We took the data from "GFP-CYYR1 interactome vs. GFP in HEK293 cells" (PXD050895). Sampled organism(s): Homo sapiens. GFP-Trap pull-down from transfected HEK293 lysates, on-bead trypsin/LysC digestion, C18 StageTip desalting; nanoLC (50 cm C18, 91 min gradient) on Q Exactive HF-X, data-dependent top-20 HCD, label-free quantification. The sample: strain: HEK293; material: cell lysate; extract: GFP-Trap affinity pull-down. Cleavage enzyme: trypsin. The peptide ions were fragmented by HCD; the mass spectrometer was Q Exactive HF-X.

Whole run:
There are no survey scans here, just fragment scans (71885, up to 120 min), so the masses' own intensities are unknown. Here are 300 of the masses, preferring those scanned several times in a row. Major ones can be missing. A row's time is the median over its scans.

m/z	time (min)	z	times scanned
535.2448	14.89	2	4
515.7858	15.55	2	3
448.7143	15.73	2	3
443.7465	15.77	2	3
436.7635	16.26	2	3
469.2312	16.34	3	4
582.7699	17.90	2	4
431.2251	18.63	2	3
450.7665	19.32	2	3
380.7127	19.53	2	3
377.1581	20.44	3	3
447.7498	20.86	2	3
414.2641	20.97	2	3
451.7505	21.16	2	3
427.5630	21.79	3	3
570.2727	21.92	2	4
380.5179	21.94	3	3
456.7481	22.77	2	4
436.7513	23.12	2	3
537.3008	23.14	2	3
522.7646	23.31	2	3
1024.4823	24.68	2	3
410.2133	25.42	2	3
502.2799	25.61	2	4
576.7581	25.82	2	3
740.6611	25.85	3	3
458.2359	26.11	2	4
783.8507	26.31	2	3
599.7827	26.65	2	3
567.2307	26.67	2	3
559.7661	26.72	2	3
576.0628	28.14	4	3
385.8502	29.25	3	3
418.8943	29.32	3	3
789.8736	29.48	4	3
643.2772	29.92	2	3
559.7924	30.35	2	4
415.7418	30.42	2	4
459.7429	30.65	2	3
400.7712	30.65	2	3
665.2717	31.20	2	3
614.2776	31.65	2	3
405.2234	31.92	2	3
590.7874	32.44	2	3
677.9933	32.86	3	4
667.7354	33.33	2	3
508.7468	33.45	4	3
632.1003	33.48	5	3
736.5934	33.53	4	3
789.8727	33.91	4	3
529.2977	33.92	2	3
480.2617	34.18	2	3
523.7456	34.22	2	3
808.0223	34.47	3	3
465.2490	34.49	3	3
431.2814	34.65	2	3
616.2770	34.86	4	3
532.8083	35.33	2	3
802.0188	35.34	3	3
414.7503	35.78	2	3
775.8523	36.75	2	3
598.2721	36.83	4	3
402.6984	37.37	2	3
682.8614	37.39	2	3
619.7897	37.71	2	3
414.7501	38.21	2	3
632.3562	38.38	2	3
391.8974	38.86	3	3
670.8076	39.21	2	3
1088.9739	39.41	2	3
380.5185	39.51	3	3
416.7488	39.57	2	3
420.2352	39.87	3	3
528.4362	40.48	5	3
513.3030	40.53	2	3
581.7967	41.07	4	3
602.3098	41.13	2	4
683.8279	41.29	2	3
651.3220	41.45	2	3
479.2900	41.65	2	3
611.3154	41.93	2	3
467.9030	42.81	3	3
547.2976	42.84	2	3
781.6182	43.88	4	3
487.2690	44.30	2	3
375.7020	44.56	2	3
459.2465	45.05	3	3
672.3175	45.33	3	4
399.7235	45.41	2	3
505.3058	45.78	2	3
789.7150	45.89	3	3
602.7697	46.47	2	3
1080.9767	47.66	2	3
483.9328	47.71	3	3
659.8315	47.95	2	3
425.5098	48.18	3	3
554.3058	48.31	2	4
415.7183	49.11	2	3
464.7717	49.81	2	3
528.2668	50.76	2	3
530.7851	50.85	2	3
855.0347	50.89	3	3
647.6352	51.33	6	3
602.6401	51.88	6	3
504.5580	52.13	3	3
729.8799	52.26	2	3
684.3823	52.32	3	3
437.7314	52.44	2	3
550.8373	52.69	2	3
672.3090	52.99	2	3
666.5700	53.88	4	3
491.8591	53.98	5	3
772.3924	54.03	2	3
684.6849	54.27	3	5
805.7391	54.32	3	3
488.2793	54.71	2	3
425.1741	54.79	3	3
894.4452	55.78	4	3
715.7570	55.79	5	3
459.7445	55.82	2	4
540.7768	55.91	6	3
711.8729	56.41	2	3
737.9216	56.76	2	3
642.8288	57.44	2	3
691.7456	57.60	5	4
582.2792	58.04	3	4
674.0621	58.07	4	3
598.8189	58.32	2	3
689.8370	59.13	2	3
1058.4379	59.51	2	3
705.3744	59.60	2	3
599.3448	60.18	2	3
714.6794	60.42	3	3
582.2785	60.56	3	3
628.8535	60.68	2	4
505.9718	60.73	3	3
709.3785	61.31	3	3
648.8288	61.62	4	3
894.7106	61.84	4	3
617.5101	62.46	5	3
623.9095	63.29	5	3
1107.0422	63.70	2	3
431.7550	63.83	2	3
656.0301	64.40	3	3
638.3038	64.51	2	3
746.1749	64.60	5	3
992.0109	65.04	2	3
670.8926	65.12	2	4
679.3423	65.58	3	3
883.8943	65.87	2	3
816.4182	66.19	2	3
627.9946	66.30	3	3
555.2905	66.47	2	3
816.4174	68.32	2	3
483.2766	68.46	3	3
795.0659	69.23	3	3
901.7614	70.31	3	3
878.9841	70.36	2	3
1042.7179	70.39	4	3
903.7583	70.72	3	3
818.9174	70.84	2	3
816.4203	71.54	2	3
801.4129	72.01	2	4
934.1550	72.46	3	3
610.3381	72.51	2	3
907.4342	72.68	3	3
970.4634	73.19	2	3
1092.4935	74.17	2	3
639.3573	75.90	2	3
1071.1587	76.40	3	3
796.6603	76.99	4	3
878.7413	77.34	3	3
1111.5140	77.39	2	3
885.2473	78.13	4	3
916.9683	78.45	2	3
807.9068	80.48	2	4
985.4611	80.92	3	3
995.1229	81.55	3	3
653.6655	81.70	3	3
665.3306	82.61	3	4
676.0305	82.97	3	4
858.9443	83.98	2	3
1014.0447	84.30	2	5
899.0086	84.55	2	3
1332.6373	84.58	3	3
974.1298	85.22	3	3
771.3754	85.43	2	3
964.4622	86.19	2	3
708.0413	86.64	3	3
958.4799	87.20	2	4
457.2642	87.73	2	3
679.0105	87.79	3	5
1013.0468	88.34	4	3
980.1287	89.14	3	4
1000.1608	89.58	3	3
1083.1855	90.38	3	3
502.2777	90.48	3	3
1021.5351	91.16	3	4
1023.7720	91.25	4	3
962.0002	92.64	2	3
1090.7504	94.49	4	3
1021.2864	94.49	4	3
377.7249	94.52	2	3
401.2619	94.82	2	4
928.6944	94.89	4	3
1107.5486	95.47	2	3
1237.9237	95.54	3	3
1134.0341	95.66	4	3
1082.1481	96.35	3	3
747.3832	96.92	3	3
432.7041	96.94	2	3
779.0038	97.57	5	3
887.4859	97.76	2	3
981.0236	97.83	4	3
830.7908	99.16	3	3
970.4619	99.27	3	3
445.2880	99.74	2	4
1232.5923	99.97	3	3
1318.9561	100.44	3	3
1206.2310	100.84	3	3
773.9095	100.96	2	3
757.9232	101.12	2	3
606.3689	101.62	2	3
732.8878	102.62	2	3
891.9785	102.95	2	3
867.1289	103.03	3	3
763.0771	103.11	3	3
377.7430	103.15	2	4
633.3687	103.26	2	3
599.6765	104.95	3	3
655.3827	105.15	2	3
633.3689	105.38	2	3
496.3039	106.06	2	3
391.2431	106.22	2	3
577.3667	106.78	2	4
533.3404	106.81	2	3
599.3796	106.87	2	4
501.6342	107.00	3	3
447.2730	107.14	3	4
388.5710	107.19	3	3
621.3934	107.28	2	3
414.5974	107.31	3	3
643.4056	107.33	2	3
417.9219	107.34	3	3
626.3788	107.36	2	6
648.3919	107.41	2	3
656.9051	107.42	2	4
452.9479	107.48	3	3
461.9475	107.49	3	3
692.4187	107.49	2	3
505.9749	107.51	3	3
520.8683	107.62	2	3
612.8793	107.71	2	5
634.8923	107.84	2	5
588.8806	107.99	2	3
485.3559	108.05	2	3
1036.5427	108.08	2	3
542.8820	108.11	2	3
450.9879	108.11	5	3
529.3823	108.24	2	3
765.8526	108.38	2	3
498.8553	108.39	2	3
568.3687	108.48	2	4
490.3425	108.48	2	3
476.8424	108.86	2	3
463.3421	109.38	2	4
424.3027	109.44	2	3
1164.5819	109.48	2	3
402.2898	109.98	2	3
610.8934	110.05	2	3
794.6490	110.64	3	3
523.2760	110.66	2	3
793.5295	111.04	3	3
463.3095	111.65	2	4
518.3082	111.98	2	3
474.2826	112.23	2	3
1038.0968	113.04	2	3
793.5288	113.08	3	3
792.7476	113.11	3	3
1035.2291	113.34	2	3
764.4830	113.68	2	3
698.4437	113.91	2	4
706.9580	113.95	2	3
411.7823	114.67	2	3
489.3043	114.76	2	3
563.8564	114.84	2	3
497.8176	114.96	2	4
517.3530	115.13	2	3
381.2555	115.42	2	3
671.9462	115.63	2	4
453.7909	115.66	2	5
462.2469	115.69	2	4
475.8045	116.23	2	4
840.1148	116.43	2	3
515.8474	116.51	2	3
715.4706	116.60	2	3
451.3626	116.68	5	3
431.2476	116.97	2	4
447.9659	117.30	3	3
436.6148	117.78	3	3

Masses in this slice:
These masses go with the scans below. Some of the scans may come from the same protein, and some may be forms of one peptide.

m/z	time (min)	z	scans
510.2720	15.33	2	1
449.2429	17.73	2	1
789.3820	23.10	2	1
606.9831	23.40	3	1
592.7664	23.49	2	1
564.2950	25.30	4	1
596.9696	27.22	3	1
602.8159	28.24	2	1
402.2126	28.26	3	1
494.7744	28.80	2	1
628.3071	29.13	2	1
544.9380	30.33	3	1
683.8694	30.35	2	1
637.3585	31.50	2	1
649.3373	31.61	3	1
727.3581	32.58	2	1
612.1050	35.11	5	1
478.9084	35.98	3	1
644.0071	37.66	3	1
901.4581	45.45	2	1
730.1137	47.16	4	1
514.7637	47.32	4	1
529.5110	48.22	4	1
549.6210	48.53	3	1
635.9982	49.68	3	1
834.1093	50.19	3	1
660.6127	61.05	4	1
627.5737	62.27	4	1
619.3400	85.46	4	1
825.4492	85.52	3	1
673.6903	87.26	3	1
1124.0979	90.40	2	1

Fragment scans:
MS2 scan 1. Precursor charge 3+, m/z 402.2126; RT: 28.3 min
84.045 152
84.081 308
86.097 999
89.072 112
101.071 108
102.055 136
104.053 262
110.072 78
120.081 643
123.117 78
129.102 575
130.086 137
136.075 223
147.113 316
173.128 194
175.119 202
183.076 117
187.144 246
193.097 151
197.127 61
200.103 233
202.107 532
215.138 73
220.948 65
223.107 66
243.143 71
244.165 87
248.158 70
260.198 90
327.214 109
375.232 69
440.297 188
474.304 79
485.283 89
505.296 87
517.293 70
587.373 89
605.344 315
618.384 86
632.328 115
Top hit: LKAEMDEQIK
Assignment confidence: 0.90
From: Golgin subfamily A member 4 (GOLGA4, Q13439)
Explained peaks: [(147.11, "y1"), (260.20, "y2"), (517.29, "y4"), (632.33, "y5"), (129.10, "y1-18"), (130.09, "y1-17"), (84.05, "imm E-18"), (84.08, "imm K-17"), (86.10, "imm L/I"), (101.07, "imm Q"), (102.06, "imm E"), (104.05, "imm M")]
Apparently also in the isolation window: RVAIFIEKTK (3+), giving y2 248.16, b3 327.21, b4 440.30, y4 505.30, y5 618.38

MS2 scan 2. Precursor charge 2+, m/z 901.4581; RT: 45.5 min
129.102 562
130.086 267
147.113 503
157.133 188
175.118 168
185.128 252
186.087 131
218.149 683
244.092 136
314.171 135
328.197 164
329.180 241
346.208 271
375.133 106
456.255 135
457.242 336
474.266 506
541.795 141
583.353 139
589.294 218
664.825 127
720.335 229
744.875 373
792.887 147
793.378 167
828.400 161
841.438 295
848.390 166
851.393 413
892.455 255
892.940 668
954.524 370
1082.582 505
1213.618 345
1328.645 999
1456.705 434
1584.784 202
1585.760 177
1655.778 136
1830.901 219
Top hit: IAELREELQMDQQAK
Assignment confidence: 0.99
From: Golgin subfamily A member 4 (GOLGA4, Q13439)
Explained peaks: [(147.11, "y1"), (218.15, "y2"), (346.21, "y3"), (474.27, "y4"), (589.29, "y5"), (720.34, "y6"), (848.39, "y7"), (744.88, "y12^2"), (185.13, "b2"), (314.17, "b3"), (583.35, "b5"), (841.44, "b7"), (954.52, "b8"), (1082.58, "b9"), (541.80, "b9^2"), (1213.62, "b10"), (1328.65, "b11"), (664.83, "b11^2"), (1456.71, "b12"), (792.89, "b13^2"), (828.40, "b14^2"), (129.10, "y1-18"), (130.09, "y1-17"), (328.20, "y3-18"), (329.18, "y3-17"), (456.26, "y4-18"), (457.24, "y4-17"), (157.13, "a2"), (892.46, "parent-18^2"), (892.94, "parent-17^2"), (244.09, "int DQ"), (375.13, "int QMD")]

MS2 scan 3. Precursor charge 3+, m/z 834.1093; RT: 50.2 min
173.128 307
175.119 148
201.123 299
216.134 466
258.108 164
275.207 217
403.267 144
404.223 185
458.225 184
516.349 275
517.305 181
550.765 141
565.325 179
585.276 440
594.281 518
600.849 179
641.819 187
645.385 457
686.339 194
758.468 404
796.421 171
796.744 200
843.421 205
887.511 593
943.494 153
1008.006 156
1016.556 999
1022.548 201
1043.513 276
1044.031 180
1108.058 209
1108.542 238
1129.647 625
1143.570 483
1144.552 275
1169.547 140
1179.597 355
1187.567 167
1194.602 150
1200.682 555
Top hit: ISQEKEQQESLALEELELQKK
Assignment confidence: 0.99
From: Golgin subfamily A member 4 (GOLGA4, Q13439)
Explained peaks: [(275.21, "y2"), (403.27, "y3"), (516.35, "y4"), (645.39, "y5"), (758.47, "y6"), (887.51, "y7"), (1016.56, "y8"), (1129.65, "y9"), (565.33, "y9^2"), (1200.68, "y10"), (600.85, "y10^2"), (201.12, "b2"), (458.23, "b4"), (843.42, "b7"), (550.77, "b9^2"), (1187.57, "b10"), (594.28, "b10^2"), (686.34, "b12^2"), (1169.55, "b10-18"), (585.28, "b10-18^2"), (641.82, "b11-18^2"), (173.13, "a2"), (258.11, "int QE")]

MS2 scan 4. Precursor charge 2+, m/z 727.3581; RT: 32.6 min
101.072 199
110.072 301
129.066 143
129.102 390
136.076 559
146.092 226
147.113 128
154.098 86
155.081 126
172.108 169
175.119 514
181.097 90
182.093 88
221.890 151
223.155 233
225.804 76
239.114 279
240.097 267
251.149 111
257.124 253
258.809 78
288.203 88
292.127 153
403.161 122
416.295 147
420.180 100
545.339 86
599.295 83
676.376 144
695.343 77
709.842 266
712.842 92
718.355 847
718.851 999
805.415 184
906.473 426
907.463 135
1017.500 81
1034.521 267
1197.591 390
Top hit: QQYQTEMEKLR
Assignment confidence: 0.99
From: Golgin subfamily A member 4 (GOLGA4, Q13439)
Explained peaks: [(175.12, "y1"), (288.20, "y2"), (416.30, "y3"), (545.34, "y4"), (676.38, "y5"), (805.42, "y6"), (906.47, "y7"), (1034.52, "y8"), (1197.59, "y9"), (599.30, "y9^2"), (257.12, "b2"), (420.18, "b3"), (1017.50, "y8-17"), (239.11, "b2-18"), (240.10, "b2-17"), (403.16, "b3-17"), (101.07, "a1"), (718.36, "parent-18^2"), (718.85, "parent-17^2"), (292.13, "int QY"), (136.08, "imm Y")]

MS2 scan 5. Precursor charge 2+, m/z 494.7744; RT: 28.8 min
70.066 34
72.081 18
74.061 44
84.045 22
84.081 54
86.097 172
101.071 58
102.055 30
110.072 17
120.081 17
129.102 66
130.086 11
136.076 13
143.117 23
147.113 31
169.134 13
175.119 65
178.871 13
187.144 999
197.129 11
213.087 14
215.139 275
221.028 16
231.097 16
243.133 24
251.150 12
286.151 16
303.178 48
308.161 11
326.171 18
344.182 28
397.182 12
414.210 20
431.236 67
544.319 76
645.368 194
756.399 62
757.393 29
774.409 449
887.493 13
Top hit: TLETLQQR
Assignment confidence: 0.99
From: Golgin subfamily A member 4 (GOLGA4, Q13439)
Explained peaks: [(175.12, "y1"), (303.18, "y2"), (431.24, "y3"), (544.32, "y4"), (645.37, "y5"), (774.41, "y6"), (887.49, "y7"), (215.14, "b2"), (344.18, "b3"), (286.15, "y2-17"), (414.21, "y3-17"), (756.40, "y6-18"), (197.13, "b2-18"), (326.17, "b3-18"), (74.06, "a1"), (187.14, "a2"), (213.09, "int ET-18"), (231.10, "int ET"), (243.13, "int LE"), (84.05, "imm E-18"), (86.10, "imm L/I"), (101.07, "imm Q"), (102.06, "imm E")]

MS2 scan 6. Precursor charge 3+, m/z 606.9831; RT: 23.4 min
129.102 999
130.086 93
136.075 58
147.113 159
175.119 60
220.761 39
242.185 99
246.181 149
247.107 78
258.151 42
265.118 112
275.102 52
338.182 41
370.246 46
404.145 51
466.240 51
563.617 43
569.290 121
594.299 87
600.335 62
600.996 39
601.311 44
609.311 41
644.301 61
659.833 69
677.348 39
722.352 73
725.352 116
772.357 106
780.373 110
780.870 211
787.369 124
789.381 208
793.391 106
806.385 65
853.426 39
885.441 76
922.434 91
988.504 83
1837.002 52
Top hit: IKQMTTQGEELREQK
Assignment confidence: 0.99
From: Golgin subfamily A member 4 (GOLGA4, Q13439)
Explained peaks: [(147.11, "y1"), (466.24, "y7^2"), (988.50, "y8"), (609.31, "y10^2"), (659.83, "y11^2"), (725.35, "y12^2"), (789.38, "y13^2"), (853.43, "y14^2"), (569.29, "y14^3"), (242.19, "b2"), (370.25, "b3"), (129.10, "y1-18"), (130.09, "y1-17"), (780.37, "y13-18^2"), (780.87, "y13-17^2"), (601.31, "parent-17^3")]
Apparently also in the isolation window: EYEAQQQYR (2+), giving y1 175.12, y2 338.18, y4 594.30, y5 722.35, y6 793.39, y7 922.43

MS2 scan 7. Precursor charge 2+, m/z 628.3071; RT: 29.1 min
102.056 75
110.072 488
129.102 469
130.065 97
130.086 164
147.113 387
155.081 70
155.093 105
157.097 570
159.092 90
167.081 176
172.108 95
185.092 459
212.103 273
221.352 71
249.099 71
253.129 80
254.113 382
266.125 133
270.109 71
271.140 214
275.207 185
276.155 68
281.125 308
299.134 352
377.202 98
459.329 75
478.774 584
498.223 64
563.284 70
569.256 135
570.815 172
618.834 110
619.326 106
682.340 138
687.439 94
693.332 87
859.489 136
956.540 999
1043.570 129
Top hit: HQQDALWTEK
Assignment confidence: 0.99
From: Golgin subfamily A member 4 (GOLGA4, Q13439)
Explained peaks: [(147.11, "y1"), (276.16, "y2"), (377.20, "y3"), (563.28, "y4"), (266.13, "b2"), (693.33, "b6"), (129.10, "y1-18"), (130.09, "y1-17"), (249.10, "b2-17"), (102.06, "imm E"), (110.07, "imm H"), (159.09, "imm W")]

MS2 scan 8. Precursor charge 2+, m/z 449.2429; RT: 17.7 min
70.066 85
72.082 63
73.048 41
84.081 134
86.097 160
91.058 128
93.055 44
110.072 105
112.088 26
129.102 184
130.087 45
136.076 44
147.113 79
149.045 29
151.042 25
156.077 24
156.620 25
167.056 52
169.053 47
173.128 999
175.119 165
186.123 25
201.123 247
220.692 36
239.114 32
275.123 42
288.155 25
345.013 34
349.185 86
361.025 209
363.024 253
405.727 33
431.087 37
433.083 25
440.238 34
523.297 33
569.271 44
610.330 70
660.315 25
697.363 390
Top hit: SLSSYRGK
Assignment confidence: 0.98
From: Golgin subfamily A member 4 (GOLGA4, Q13439)
Explained peaks: [(147.11, "y1"), (523.30, "y4"), (610.33, "y5"), (697.36, "y6"), (349.19, "y6^2"), (405.73, "y7^2"), (201.12, "b2"), (288.16, "b3"), (129.10, "y1-18"), (130.09, "y1-17"), (186.12, "y2-18"), (173.13, "a2"), (440.24, "parent-18^2"), (84.08, "imm K-17"), (86.10, "imm L/I"), (112.09, "imm R-17"), (136.08, "imm Y")]

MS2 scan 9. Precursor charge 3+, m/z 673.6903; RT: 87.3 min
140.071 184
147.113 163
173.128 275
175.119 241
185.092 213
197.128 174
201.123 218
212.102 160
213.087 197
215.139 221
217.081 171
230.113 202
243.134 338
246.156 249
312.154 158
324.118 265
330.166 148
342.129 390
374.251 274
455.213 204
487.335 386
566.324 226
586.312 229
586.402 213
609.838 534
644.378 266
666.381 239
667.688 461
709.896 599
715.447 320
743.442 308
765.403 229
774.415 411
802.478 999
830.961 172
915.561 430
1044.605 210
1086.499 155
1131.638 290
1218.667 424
Top hit: QTELESLSSELSEVLKAR
Assignment confidence: 0.99
From: Golgin subfamily A member 4 (GOLGA4, Q13439)
Explained peaks: [(175.12, "y1"), (246.16, "y2"), (374.25, "y3"), (487.34, "y4"), (586.40, "y5"), (715.45, "y6"), (802.48, "y7"), (915.56, "y8"), (1044.61, "y9"), (1131.64, "y10"), (566.32, "y10^2"), (1218.67, "y11"), (609.84, "y11^2"), (666.38, "y12^2"), (709.90, "y13^2"), (774.42, "y14^2"), (830.96, "y15^2"), (230.11, "b2"), (212.10, "b2-18"), (213.09, "b2-17"), (342.13, "b3-17"), (455.21, "b4-17"), (1086.50, "b10-18"), (667.69, "parent-18^3"), (173.13, "int SL-28"), (201.12, "int SL"), (215.14, "int EL-28"), (217.08, "int ES"), (243.13, "int EL"), (312.15, "int LES-18"), (330.17, "int LES")]

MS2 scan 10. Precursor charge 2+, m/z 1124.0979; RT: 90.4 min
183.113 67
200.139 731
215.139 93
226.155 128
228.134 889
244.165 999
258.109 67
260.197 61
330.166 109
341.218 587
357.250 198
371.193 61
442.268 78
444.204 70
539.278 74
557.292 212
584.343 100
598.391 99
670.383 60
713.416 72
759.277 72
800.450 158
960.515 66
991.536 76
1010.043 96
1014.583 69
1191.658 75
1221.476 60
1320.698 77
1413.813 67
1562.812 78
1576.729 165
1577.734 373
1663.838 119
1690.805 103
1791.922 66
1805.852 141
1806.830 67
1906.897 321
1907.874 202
Top hit: LDVKQTELESLSSELSEVLK
Assignment confidence: 0.90
From: Golgin subfamily A member 4 (GOLGA4, Q13439)
Explained peaks: [(260.20, "y2"), (991.54, "y9"), (1191.66, "y11"), (1320.70, "y12"), (1562.81, "y14"), (1663.84, "y15"), (1791.92, "y16"), (960.52, "y17^2"), (1010.04, "y18^2"), (584.34, "b5"), (800.45, "y7-17")]
Apparently also in the isolation window: NLITDICTEQCTLSDQLLPK (2+), giving b2 228.13, y2 244.17, b3 341.22, y3 357.25, b4 442.27, b5 557.29, y5 598.39, y6 713.42, y9 1014.58

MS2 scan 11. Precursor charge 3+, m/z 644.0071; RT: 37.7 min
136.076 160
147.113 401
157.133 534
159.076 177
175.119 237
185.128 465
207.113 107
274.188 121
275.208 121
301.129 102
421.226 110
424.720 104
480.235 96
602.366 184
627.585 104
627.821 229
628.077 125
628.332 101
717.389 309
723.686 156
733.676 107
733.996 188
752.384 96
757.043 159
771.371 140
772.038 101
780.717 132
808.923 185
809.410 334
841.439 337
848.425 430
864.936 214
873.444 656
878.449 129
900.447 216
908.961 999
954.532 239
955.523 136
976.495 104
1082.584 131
Compared with scan 2, the neutral mass is about 128.10 Da heavier. Shared peaks include scan 2's b2, b7, b8, b9 and y1. Moved by the same mass, divided by the ion's charge: scan 2's y4 to 602.37 (y5 here), y5 to 717.39 (y6 here), y6 to 848.43 (y7 here), y7 to 976.50 (y8 here), y12^2 to 808.92 (y13^2 here).
Top hit: IAELREELQMDQQAKK
Assignment confidence: 0.99
From: Golgin subfamily A member 4 (GOLGA4, Q13439)
Explained peaks: [(147.11, "y1"), (275.21, "y2"), (602.37, "y5"), (717.39, "y6"), (848.43, "y7"), (424.72, "y7^2"), (976.50, "y8"), (752.38, "y12^2"), (808.92, "y13^2"), (873.44, "y14^2"), (908.96, "y15^2"), (185.13, "b2"), (841.44, "b7"), (421.23, "b7^2"), (954.53, "b8"), (1082.58, "b9"), (480.24, "y8-17^2"), (864.94, "y14-17^2"), (900.45, "y15-17^2"), (157.13, "a2")]

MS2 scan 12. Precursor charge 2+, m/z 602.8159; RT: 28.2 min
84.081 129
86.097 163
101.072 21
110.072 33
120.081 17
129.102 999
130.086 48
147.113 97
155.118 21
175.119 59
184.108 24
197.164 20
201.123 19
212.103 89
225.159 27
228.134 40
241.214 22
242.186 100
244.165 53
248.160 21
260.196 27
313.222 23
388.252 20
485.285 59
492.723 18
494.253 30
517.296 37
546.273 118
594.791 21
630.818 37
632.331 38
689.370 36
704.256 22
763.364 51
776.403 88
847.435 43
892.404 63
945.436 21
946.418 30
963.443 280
The same neutral mass as scan 1, in a different charge state and at about the same time. The peaks in common include that scan's y1, y2 and y4.
Top hit: LKAEMDEQIK
Assignment confidence: 0.99
From: Golgin subfamily A member 4 (GOLGA4, Q13439)
Explained peaks: [(147.11, "y1"), (260.20, "y2"), (388.25, "y3"), (517.30, "y4"), (763.36, "y6"), (892.40, "y7"), (963.44, "y8"), (546.27, "y9^2"), (242.19, "b2"), (313.22, "b3"), (945.44, "b8"), (129.10, "y1-18"), (130.09, "y1-17"), (946.42, "y8-17"), (225.16, "b2-17"), (84.08, "imm K-17"), (86.10, "imm L/I"), (101.07, "imm Q")]

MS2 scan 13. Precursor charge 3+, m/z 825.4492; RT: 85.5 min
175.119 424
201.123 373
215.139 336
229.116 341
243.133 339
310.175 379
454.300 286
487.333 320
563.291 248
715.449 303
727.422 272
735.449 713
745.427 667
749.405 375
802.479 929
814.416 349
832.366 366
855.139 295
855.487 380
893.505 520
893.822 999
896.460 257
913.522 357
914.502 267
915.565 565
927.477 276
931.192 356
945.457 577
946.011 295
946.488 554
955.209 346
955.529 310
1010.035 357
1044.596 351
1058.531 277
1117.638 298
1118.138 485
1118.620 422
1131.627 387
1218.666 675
Against scan 9, this peptide measures about 455.28 Da heavier. Shared peaks include scan 9's y1, y4, y6, y7, y8, y9, y10 and y11.
Top hit: LDVKQTELESLSSELSEVLKAR
Assignment confidence: 0.99
From: Golgin subfamily A member 4 (GOLGA4, Q13439)
Explained peaks: [(175.12, "y1"), (487.33, "y4"), (715.45, "y6"), (802.48, "y7"), (915.57, "y8"), (1044.60, "y9"), (1131.63, "y10"), (1218.67, "y11"), (946.01, "y17^2"), (1010.04, "y18^2"), (229.12, "b2"), (814.42, "b7"), (310.18, "b3-18"), (563.29, "b10-18^2"), (201.12, "a2")]

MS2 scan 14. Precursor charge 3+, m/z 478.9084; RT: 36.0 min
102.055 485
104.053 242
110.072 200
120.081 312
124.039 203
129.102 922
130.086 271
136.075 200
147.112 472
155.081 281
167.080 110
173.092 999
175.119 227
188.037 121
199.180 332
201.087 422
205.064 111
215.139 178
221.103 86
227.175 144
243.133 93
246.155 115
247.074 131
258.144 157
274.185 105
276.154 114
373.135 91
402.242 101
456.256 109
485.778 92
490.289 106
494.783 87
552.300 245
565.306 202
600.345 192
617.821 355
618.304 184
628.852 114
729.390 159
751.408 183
Top hit: AEMDEQIKTIEK
Assignment confidence: 0.99
From: Golgin subfamily A member 4 (GOLGA4, Q13439)
Explained peaks: [(147.11, "y1"), (276.15, "y2"), (490.29, "y4"), (494.78, "y8^2"), (552.30, "y9^2"), (617.82, "y10^2"), (201.09, "b2"), (129.10, "y1-18"), (130.09, "y1-17"), (258.14, "y2-18"), (485.78, "y8-18^2"), (173.09, "a2"), (373.14, "int DEQ"), (102.06, "imm E"), (104.05, "imm M")]

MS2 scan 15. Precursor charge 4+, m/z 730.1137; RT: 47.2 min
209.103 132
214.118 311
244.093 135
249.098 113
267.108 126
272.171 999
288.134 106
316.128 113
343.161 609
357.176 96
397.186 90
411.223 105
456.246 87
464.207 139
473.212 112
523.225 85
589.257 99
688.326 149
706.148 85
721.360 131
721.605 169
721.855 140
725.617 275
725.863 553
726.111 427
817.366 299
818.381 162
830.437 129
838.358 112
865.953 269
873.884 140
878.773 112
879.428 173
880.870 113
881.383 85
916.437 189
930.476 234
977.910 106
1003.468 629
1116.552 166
Top hit: EHQAHVENLEADIKRSEGELQQASAK
Assignment confidence: 0.60
Competing matches: other - 0.40
From: Golgin subfamily A member 4 (GOLGA4, Q13439), if the peptide is right
Explained peaks: [(830.44, "y15^2"), (865.95, "y16^2"), (930.48, "y17^2"), (267.11, "b2"), (473.21, "b8^2"), (249.10, "b2-18"), (464.21, "b8-18^2"), (725.62, "parent-18^4"), (725.86, "parent-17^4"), (357.18, "int ENL"), (726.11, "parent-17^4 iso1")]
Apparently also in the isolation window: VNEISVEVDSDPR (2+), giving b2 214.12, y2 272.17, b3 343.16, b4 456.25, y5 589.26, y6 688.33, y7 817.37, y8 916.44, y9 1003.47, y10 1116.55

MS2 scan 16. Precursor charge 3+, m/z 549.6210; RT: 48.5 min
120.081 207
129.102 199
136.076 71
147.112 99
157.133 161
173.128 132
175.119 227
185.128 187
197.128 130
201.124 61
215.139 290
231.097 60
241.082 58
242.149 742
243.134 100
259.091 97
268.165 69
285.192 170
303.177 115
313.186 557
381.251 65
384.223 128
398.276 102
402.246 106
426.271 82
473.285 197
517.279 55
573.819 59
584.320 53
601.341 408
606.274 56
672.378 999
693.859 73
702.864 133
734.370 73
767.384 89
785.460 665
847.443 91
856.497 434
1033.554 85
Top hit: LEEELSVLKDQTDK
Assignment confidence: 0.99
From: Golgin subfamily A member 4 (GOLGA4, Q13439)
Explained peaks: [(147.11, "y1"), (606.27, "y5"), (734.37, "y6"), (847.44, "y7"), (1033.55, "y9"), (517.28, "y9^2"), (573.82, "y10^2"), (702.86, "y12^2"), (767.38, "y13^2"), (243.13, "b2"), (129.10, "y1-18"), (693.86, "y12-18^2"), (215.14, "a2")]

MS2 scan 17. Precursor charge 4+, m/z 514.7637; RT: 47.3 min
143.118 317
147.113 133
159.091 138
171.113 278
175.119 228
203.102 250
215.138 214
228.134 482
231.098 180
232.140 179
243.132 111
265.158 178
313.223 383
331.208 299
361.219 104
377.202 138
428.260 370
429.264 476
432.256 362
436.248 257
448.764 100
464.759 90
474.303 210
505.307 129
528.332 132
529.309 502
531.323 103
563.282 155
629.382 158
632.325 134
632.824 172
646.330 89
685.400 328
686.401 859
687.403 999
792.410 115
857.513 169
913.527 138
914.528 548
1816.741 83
Relative to scan 7, the neutral mass is about 800.43 Da heavier. Shared peaks include scan 7's y1, y3 and y4.
Top hit: TELESLKHQQDALWTEK
Assignment confidence: 0.90
From: Golgin subfamily A member 4 (GOLGA4, Q13439)
Explained peaks: [(147.11, "y1"), (377.20, "y3"), (563.28, "y4"), (792.41, "y13^2"), (231.10, "b2"), (203.10, "a2"), (159.09, "imm W")]

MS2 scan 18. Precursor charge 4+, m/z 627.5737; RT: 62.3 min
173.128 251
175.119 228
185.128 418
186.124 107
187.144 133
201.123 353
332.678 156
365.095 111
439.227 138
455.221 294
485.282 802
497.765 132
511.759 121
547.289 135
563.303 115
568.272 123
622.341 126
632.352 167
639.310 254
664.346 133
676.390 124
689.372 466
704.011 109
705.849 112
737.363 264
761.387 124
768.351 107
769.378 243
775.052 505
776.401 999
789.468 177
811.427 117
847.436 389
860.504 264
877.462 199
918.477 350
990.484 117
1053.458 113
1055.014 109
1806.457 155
Top hit: AILTESENKLRDLQQEAETYR
Assignment confidence: 0.99
From: Golgin subfamily A member 4 (GOLGA4, Q13439)
Explained peaks: [(175.12, "y1"), (439.23, "y3"), (568.27, "y4"), (639.31, "y5"), (768.35, "y6"), (761.39, "y12^2"), (990.48, "y16^2"), (1055.01, "y17^2"), (737.36, "y18^3"), (775.05, "y19^3"), (185.13, "b2")]
Apparently also in the isolation window: KNGGLGHMNIALLSDLTK (3+), giving y5 563.30, y6 676.39, y7 789.47, y8 860.50

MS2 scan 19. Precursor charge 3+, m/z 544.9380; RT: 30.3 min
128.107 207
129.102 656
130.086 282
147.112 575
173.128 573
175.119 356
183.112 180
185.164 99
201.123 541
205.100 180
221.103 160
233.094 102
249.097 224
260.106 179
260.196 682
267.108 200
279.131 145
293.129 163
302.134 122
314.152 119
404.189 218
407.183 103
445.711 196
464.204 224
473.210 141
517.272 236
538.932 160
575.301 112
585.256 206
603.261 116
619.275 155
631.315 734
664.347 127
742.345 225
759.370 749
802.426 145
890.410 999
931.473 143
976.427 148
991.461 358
Top hit: EHQAHVENLEADIK
Assignment confidence: 0.99
From: Golgin subfamily A member 4 (GOLGA4, Q13439)
Explained peaks: [(147.11, "y1"), (260.20, "y2"), (575.30, "y5"), (802.43, "y7"), (931.47, "y8"), (267.11, "b2"), (603.26, "b5"), (302.13, "b5^2"), (473.21, "b8^2"), (129.10, "y1-18"), (130.09, "y1-17"), (249.10, "b2-18"), (585.26, "b5-18"), (293.13, "b5-18^2"), (407.18, "b7-18^2"), (464.20, "b8-18^2"), (538.93, "parent-18^3")]
Apparently also in the isolation window: VTMQNLNDR (2+), giving y1 175.12, b2 201.12, y3 404.19, y4 517.27, y5 631.32, y6 759.37, y7 890.41, y8 991.46

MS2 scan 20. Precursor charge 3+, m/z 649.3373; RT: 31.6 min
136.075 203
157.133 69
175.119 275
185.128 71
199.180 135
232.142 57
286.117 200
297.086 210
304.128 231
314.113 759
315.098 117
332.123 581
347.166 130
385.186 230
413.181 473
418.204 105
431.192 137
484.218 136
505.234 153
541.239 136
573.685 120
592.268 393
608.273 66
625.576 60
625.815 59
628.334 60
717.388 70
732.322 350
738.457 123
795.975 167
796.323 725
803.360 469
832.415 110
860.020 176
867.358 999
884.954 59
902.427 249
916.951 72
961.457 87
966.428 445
Compared with scan 11, this peptide measures about 15.99 Da heavier. Recurring here: scan 11's b2 and y6. Moved by the same mass, divided by the ion's charge: scan 11's y15^2 to 916.95.
Top hit: IAELREELQM[Oxidation]DQQAKK
Assignment confidence: 0.60
Competing matches: other - 0.40
From: Golgin subfamily A member 4 (GOLGA4, Q13439), if the peptide is right
Explained peaks: [(717.39, "y6"), (916.95, "y15^2"), (185.13, "b2"), (157.13, "a2")]

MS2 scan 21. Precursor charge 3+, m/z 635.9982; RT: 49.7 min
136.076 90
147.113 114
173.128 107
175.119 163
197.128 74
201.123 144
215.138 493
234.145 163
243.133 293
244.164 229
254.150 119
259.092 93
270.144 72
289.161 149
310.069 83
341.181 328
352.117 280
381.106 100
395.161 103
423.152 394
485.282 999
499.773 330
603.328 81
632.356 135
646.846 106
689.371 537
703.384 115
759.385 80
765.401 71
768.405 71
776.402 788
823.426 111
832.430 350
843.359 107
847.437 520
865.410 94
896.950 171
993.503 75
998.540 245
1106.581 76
Compared with scan 16, the neutral mass is about 259.13 Da heavier. Recurring here: scan 16's b2 and y1. Shifted by that mass, divided by the ion's charge: scan 16's y5 to 865.41 (y7 here), y6 to 993.50 (y8 here), y7 to 1106.58 (y9 here), y9^2 to 646.85 (y11^2 here), y10^2 to 703.38 (y12^2 here).
Top hit: LEEELSVLKDQTDKMK
Assignment confidence: 0.99
From: Golgin subfamily A member 4 (GOLGA4, Q13439)
Explained peaks: [(147.11, "y1"), (865.41, "y7"), (993.50, "y8"), (1106.58, "y9"), (603.33, "y10^2"), (646.85, "y11^2"), (703.38, "y12^2"), (832.43, "y14^2"), (896.95, "y15^2"), (243.13, "b2"), (759.39, "y13-17^2"), (823.43, "y14-18^2"), (215.14, "a2")]

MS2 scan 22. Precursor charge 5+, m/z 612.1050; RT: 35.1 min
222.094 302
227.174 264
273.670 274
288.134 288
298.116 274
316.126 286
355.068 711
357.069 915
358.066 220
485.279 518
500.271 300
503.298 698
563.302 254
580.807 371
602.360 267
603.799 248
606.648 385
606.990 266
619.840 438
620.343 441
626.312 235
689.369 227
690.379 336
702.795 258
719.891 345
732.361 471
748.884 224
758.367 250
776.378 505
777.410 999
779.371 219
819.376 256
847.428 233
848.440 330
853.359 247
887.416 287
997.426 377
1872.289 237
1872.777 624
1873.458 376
Top hit: MDEQKNHHQQQVDSIIKEHEVSIQR
Assignment confidence: 0.90
From: Golgin subfamily A member 4 (GOLGA4, Q13439)
Explained peaks: [(503.30, "y4"), (602.36, "y5"), (563.30, "y9^2"), (619.84, "y10^2"), (719.89, "y12^2"), (777.41, "y13^2"), (702.80, "b11^2"), (853.36, "b14^2"), (485.28, "y4-18"), (620.34, "y10^2 iso1")]

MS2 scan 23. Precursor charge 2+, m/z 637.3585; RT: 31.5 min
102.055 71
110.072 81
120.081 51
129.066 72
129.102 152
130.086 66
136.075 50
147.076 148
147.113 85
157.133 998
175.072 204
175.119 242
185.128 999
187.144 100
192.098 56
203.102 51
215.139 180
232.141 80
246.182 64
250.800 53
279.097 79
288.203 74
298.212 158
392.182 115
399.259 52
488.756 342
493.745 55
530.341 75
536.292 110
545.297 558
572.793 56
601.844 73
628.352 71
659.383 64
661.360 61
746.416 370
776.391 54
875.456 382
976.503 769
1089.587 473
Top hit: AILTESENKLR
Assignment confidence: 0.99
From: Golgin subfamily A member 4 (GOLGA4, Q13439)
Explained peaks: [(175.12, "y1"), (288.20, "y2"), (530.34, "y4"), (659.38, "y5"), (746.42, "y6"), (875.46, "y7"), (976.50, "y8"), (488.76, "y8^2"), (1089.59, "y9"), (545.30, "y9^2"), (601.84, "y10^2"), (185.13, "b2"), (298.21, "b3"), (399.26, "b4"), (536.29, "y9-18^2"), (157.13, "a2"), (628.35, "parent-18^2"), (187.14, "int LT-28"), (215.14, "int LT"), (102.06, "imm E")]

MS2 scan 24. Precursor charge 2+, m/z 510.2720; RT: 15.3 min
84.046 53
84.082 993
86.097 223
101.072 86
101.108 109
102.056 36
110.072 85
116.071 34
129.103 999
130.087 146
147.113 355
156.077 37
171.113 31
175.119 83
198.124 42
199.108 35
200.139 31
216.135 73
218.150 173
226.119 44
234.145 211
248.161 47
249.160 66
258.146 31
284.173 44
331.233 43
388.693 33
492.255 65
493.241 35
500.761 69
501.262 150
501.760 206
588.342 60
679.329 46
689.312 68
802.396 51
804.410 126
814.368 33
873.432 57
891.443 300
Top hit: KSSEEQIAK
Assignment confidence: 0.99
From: Golgin subfamily A member 4 (GOLGA4, Q13439)
Explained peaks: [(147.11, "y1"), (218.15, "y2"), (331.23, "y3"), (588.34, "y5"), (804.41, "y7"), (891.44, "y8"), (216.14, "b2"), (689.31, "b6"), (802.40, "b7"), (873.43, "b8"), (129.10, "y1-18"), (130.09, "y1-17"), (200.14, "y2-18"), (198.12, "b2-18"), (199.11, "b2-17"), (101.11, "a1"), (501.26, "parent-18^2"), (501.76, "parent-17^2"), (84.05, "imm E-18"), (84.08, "imm K-17"), (86.10, "imm L/I"), (101.07, "imm Q"), (102.06, "imm E")]

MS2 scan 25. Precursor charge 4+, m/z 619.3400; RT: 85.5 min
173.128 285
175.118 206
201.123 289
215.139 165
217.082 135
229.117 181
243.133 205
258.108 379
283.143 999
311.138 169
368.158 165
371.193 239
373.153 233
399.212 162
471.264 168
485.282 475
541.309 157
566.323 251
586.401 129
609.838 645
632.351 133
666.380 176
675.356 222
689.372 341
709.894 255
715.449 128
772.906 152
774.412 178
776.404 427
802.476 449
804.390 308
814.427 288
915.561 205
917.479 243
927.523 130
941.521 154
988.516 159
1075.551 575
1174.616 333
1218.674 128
The same neutral mass as scan 13, in a different charge state and at about the same time. Recurring here: scan 13's b2, b7, y1, y6, y7, y8 and y11.
Top hit: LDVKQTELESLSSELSEVLKAR
Assignment confidence: 0.99
From: Golgin subfamily A member 4 (GOLGA4, Q13439)
Explained peaks: [(175.12, "y1"), (586.40, "y5"), (715.45, "y6"), (802.48, "y7"), (915.56, "y8"), (566.32, "y10^2"), (1218.67, "y11"), (609.84, "y11^2"), (666.38, "y12^2"), (709.89, "y13^2"), (774.41, "y14^2"), (229.12, "b2"), (814.43, "b7"), (927.52, "b8"), (201.12, "a2")]

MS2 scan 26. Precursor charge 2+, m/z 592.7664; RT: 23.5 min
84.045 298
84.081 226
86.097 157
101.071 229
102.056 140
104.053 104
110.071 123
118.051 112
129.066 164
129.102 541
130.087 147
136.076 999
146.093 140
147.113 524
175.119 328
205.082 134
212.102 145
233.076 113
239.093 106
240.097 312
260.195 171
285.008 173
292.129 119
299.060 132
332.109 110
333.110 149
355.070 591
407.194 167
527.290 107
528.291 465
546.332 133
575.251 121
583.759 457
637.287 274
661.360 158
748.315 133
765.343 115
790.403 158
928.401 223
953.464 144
Compared with scan 4, this peptide measures about 269.18 Da lighter. Moved by the same mass: that scan's y3 to 147.11 (y1 here), y5 to 407.19 (y3 here), y7 to 637.29 (y5 here), y8 to 765.34 (y6 here), y9 to 928.40 (y7 here).
Top hit: QQYQTEMEK
Assignment confidence: 0.99
From: Golgin subfamily A member 4 (GOLGA4, Q13439)
Explained peaks: [(147.11, "y1"), (407.19, "y3"), (637.29, "y5"), (765.34, "y6"), (928.40, "y7"), (129.10, "y1-18"), (130.09, "y1-17"), (748.32, "y6-17"), (240.10, "b2-17"), (101.07, "a1"), (583.76, "parent-18^2"), (292.13, "int QY"), (84.05, "imm E-18"), (84.08, "imm K-17"), (102.06, "imm E"), (104.05, "imm M"), (136.08, "imm Y")]

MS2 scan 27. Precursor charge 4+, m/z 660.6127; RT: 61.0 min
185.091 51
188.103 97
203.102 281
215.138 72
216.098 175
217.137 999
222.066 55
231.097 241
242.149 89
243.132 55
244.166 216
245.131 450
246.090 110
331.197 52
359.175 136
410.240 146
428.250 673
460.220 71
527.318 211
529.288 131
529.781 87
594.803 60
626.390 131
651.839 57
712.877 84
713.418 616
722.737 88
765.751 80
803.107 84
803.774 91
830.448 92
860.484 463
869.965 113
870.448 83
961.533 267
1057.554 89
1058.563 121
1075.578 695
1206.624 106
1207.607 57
Top hit: no reliable match

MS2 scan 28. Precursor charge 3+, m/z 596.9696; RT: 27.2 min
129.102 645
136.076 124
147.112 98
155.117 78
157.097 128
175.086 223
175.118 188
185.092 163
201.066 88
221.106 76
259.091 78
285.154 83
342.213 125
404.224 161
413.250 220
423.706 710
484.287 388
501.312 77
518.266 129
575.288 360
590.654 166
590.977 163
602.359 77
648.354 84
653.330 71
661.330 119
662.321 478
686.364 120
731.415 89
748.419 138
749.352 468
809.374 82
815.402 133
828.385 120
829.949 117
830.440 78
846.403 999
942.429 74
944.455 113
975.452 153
Top hit: EHQAHVENLEADIKR
Assignment confidence: 0.90
From: Golgin subfamily A member 4 (GOLGA4, Q13439)
Explained peaks: [(175.12, "y1"), (602.36, "y5"), (731.42, "y6"), (830.44, "y14^2"), (590.98, "parent-18^3")]

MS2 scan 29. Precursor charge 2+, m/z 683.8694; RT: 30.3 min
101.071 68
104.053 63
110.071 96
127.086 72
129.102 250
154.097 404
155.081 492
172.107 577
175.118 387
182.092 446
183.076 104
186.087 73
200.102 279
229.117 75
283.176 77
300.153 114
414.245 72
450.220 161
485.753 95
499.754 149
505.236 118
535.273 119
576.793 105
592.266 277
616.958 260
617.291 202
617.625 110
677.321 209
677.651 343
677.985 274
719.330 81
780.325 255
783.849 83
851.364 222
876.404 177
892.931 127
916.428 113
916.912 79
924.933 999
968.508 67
Top hit: DLAVHLEAEKNK
Assignment confidence: 0.90
From: Golgin subfamily A member 4 (GOLGA4, Q13439)
Explained peaks: [(968.51, "y8"), (229.12, "b2"), (300.15, "b3"), (129.10, "y1-18"), (110.07, "imm H")]

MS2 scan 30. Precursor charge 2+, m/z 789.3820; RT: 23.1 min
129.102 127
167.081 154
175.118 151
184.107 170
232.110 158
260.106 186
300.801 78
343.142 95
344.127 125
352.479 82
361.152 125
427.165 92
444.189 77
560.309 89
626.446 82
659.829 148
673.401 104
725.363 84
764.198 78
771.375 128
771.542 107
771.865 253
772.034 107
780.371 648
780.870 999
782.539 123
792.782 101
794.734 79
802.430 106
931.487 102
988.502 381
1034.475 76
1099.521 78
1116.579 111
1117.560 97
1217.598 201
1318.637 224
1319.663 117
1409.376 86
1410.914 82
Against scan 6, this peptide measures about 241.18 Da lighter. The peaks in common include that scan's y8, y11^2 and y12^2.
Top hit: QMTTQGEELREQK
Assignment confidence: 0.99
From: Golgin subfamily A member 4 (GOLGA4, Q13439)
Explained peaks: [(560.31, "y4"), (673.40, "y5"), (802.43, "y6"), (931.49, "y7"), (988.50, "y8"), (1116.58, "y9"), (1217.60, "y10"), (1318.64, "y11"), (659.83, "y11^2"), (725.36, "y12^2"), (260.11, "b2"), (361.15, "b3"), (129.10, "y1-18"), (1099.52, "y9-17"), (343.14, "b3-18"), (344.13, "b3-17"), (444.19, "b4-18"), (232.11, "a2"), (780.37, "parent-18^2"), (780.87, "parent-17^2")]

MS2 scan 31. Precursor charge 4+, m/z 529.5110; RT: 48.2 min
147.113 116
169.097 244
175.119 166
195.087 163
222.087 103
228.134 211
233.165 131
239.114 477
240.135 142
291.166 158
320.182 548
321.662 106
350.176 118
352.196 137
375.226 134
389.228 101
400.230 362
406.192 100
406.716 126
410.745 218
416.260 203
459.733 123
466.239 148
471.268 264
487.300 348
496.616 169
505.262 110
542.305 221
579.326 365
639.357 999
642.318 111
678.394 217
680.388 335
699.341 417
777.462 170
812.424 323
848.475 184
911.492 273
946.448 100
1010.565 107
Top hit: QMHETLEMKEEEIAQLR
Assignment confidence: 0.60
Competing matches: other - 0.40
From: Golgin subfamily A member 4 (GOLGA4, Q13439), if the peptide is right
Explained peaks: [(175.12, "y1"), (416.26, "y3"), (487.30, "y4")]

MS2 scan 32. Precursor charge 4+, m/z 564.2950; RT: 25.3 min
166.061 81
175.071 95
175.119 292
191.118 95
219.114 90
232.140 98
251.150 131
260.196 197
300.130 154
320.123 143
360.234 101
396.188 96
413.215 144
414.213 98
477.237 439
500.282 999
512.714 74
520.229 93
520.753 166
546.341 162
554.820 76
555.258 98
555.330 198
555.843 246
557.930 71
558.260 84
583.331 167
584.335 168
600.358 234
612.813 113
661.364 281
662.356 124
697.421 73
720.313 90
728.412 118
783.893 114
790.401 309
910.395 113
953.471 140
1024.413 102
Relative to scan 19, this peptide measures about 621.36 Da heavier. The peaks in common include that scan's y2. Moved by the same mass, divided by the ion's charge: that scan's b5^2 to 612.81 (b10^2 here), b8^2 to 783.89 (b13^2 here).
Top hit: DKHLKEHQAHVENLEADIK
Assignment confidence: 0.60
Competing matches: other - 0.40
From: Golgin subfamily A member 4 (GOLGA4, Q13439), if the peptide is right
Explained peaks: [(260.20, "y2"), (612.81, "b10^2"), (662.36, "b11^2"), (783.89, "b13^2"), (477.24, "b4-17")]

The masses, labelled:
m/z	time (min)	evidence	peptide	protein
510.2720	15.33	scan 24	KSSEEQIAK	GOLGA4
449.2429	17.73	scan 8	SLSSYRGK	GOLGA4
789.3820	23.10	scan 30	QMTTQGEELREQK	GOLGA4
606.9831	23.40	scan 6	IKQMTTQGEELREQK	GOLGA4
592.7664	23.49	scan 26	QQYQTEMEK	GOLGA4
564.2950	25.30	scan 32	DKHLKEHQAHVENLEADIK (uncertain)	GOLGA4, if the peptide is right
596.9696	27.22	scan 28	EHQAHVENLEADIKR	GOLGA4
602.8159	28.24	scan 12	LKAEMDEQIK	GOLGA4
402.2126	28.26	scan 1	LKAEMDEQIK	GOLGA4
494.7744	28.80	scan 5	TLETLQQR	GOLGA4
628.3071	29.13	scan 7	HQQDALWTEK	GOLGA4
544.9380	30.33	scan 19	EHQAHVENLEADIK	GOLGA4
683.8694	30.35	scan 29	DLAVHLEAEKNK	GOLGA4
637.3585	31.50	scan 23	AILTESENKLR	GOLGA4
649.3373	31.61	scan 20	IAELREELQM[Oxidation]DQQAKK (uncertain)	GOLGA4, if the peptide is right
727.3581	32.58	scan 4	QQYQTEMEKLR	GOLGA4
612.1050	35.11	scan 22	MDEQKNHHQQQVDSIIKEHEVSIQR	GOLGA4
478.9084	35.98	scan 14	AEMDEQIKTIEK	GOLGA4
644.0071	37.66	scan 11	IAELREELQMDQQAKK	GOLGA4
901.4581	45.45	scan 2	IAELREELQMDQQAK	GOLGA4
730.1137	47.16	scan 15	EHQAHVENLEADIKRSEGELQQASAK (uncertain)	GOLGA4, if the peptide is right
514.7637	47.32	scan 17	TELESLKHQQDALWTEK	GOLGA4
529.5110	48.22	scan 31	QMHETLEMKEEEIAQLR (uncertain)	GOLGA4, if the peptide is right
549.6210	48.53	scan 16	LEEELSVLKDQTDK	GOLGA4
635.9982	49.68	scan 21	LEEELSVLKDQTDKMK	GOLGA4
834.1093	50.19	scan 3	ISQEKEQQESLALEELELQKK	GOLGA4
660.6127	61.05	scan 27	unassigned	-
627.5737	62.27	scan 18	AILTESENKLRDLQQEAETYR	GOLGA4
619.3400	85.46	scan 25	LDVKQTELESLSSELSEVLKAR	GOLGA4
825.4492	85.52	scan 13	LDVKQTELESLSSELSEVLKAR	GOLGA4
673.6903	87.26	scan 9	QTELESLSSELSEVLKAR	GOLGA4
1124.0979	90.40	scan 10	LDVKQTELESLSSELSEVLK	GOLGA4

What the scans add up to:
- Scans 1, 2, 3, 4, 5, 6, 7, 8, 9, 10, 11, 12, 13, 14, 16, 17, 18, 19, 21, 22, 23, 24, 25, 26, 28, 29 and 30: 25 peptides of Golgin subfamily A member 4 (GOLGA4, Q13439). These scans cover residues 149-156, 189-204, 280-287, 391-405, 433-446, 472-480, 525-566, 589-600, 614-630, 636-646, 679-700, 703-718, 725-749 and 774-788 of its 2230 residues. Scans 15, 20, 31 and 32 may belong here too.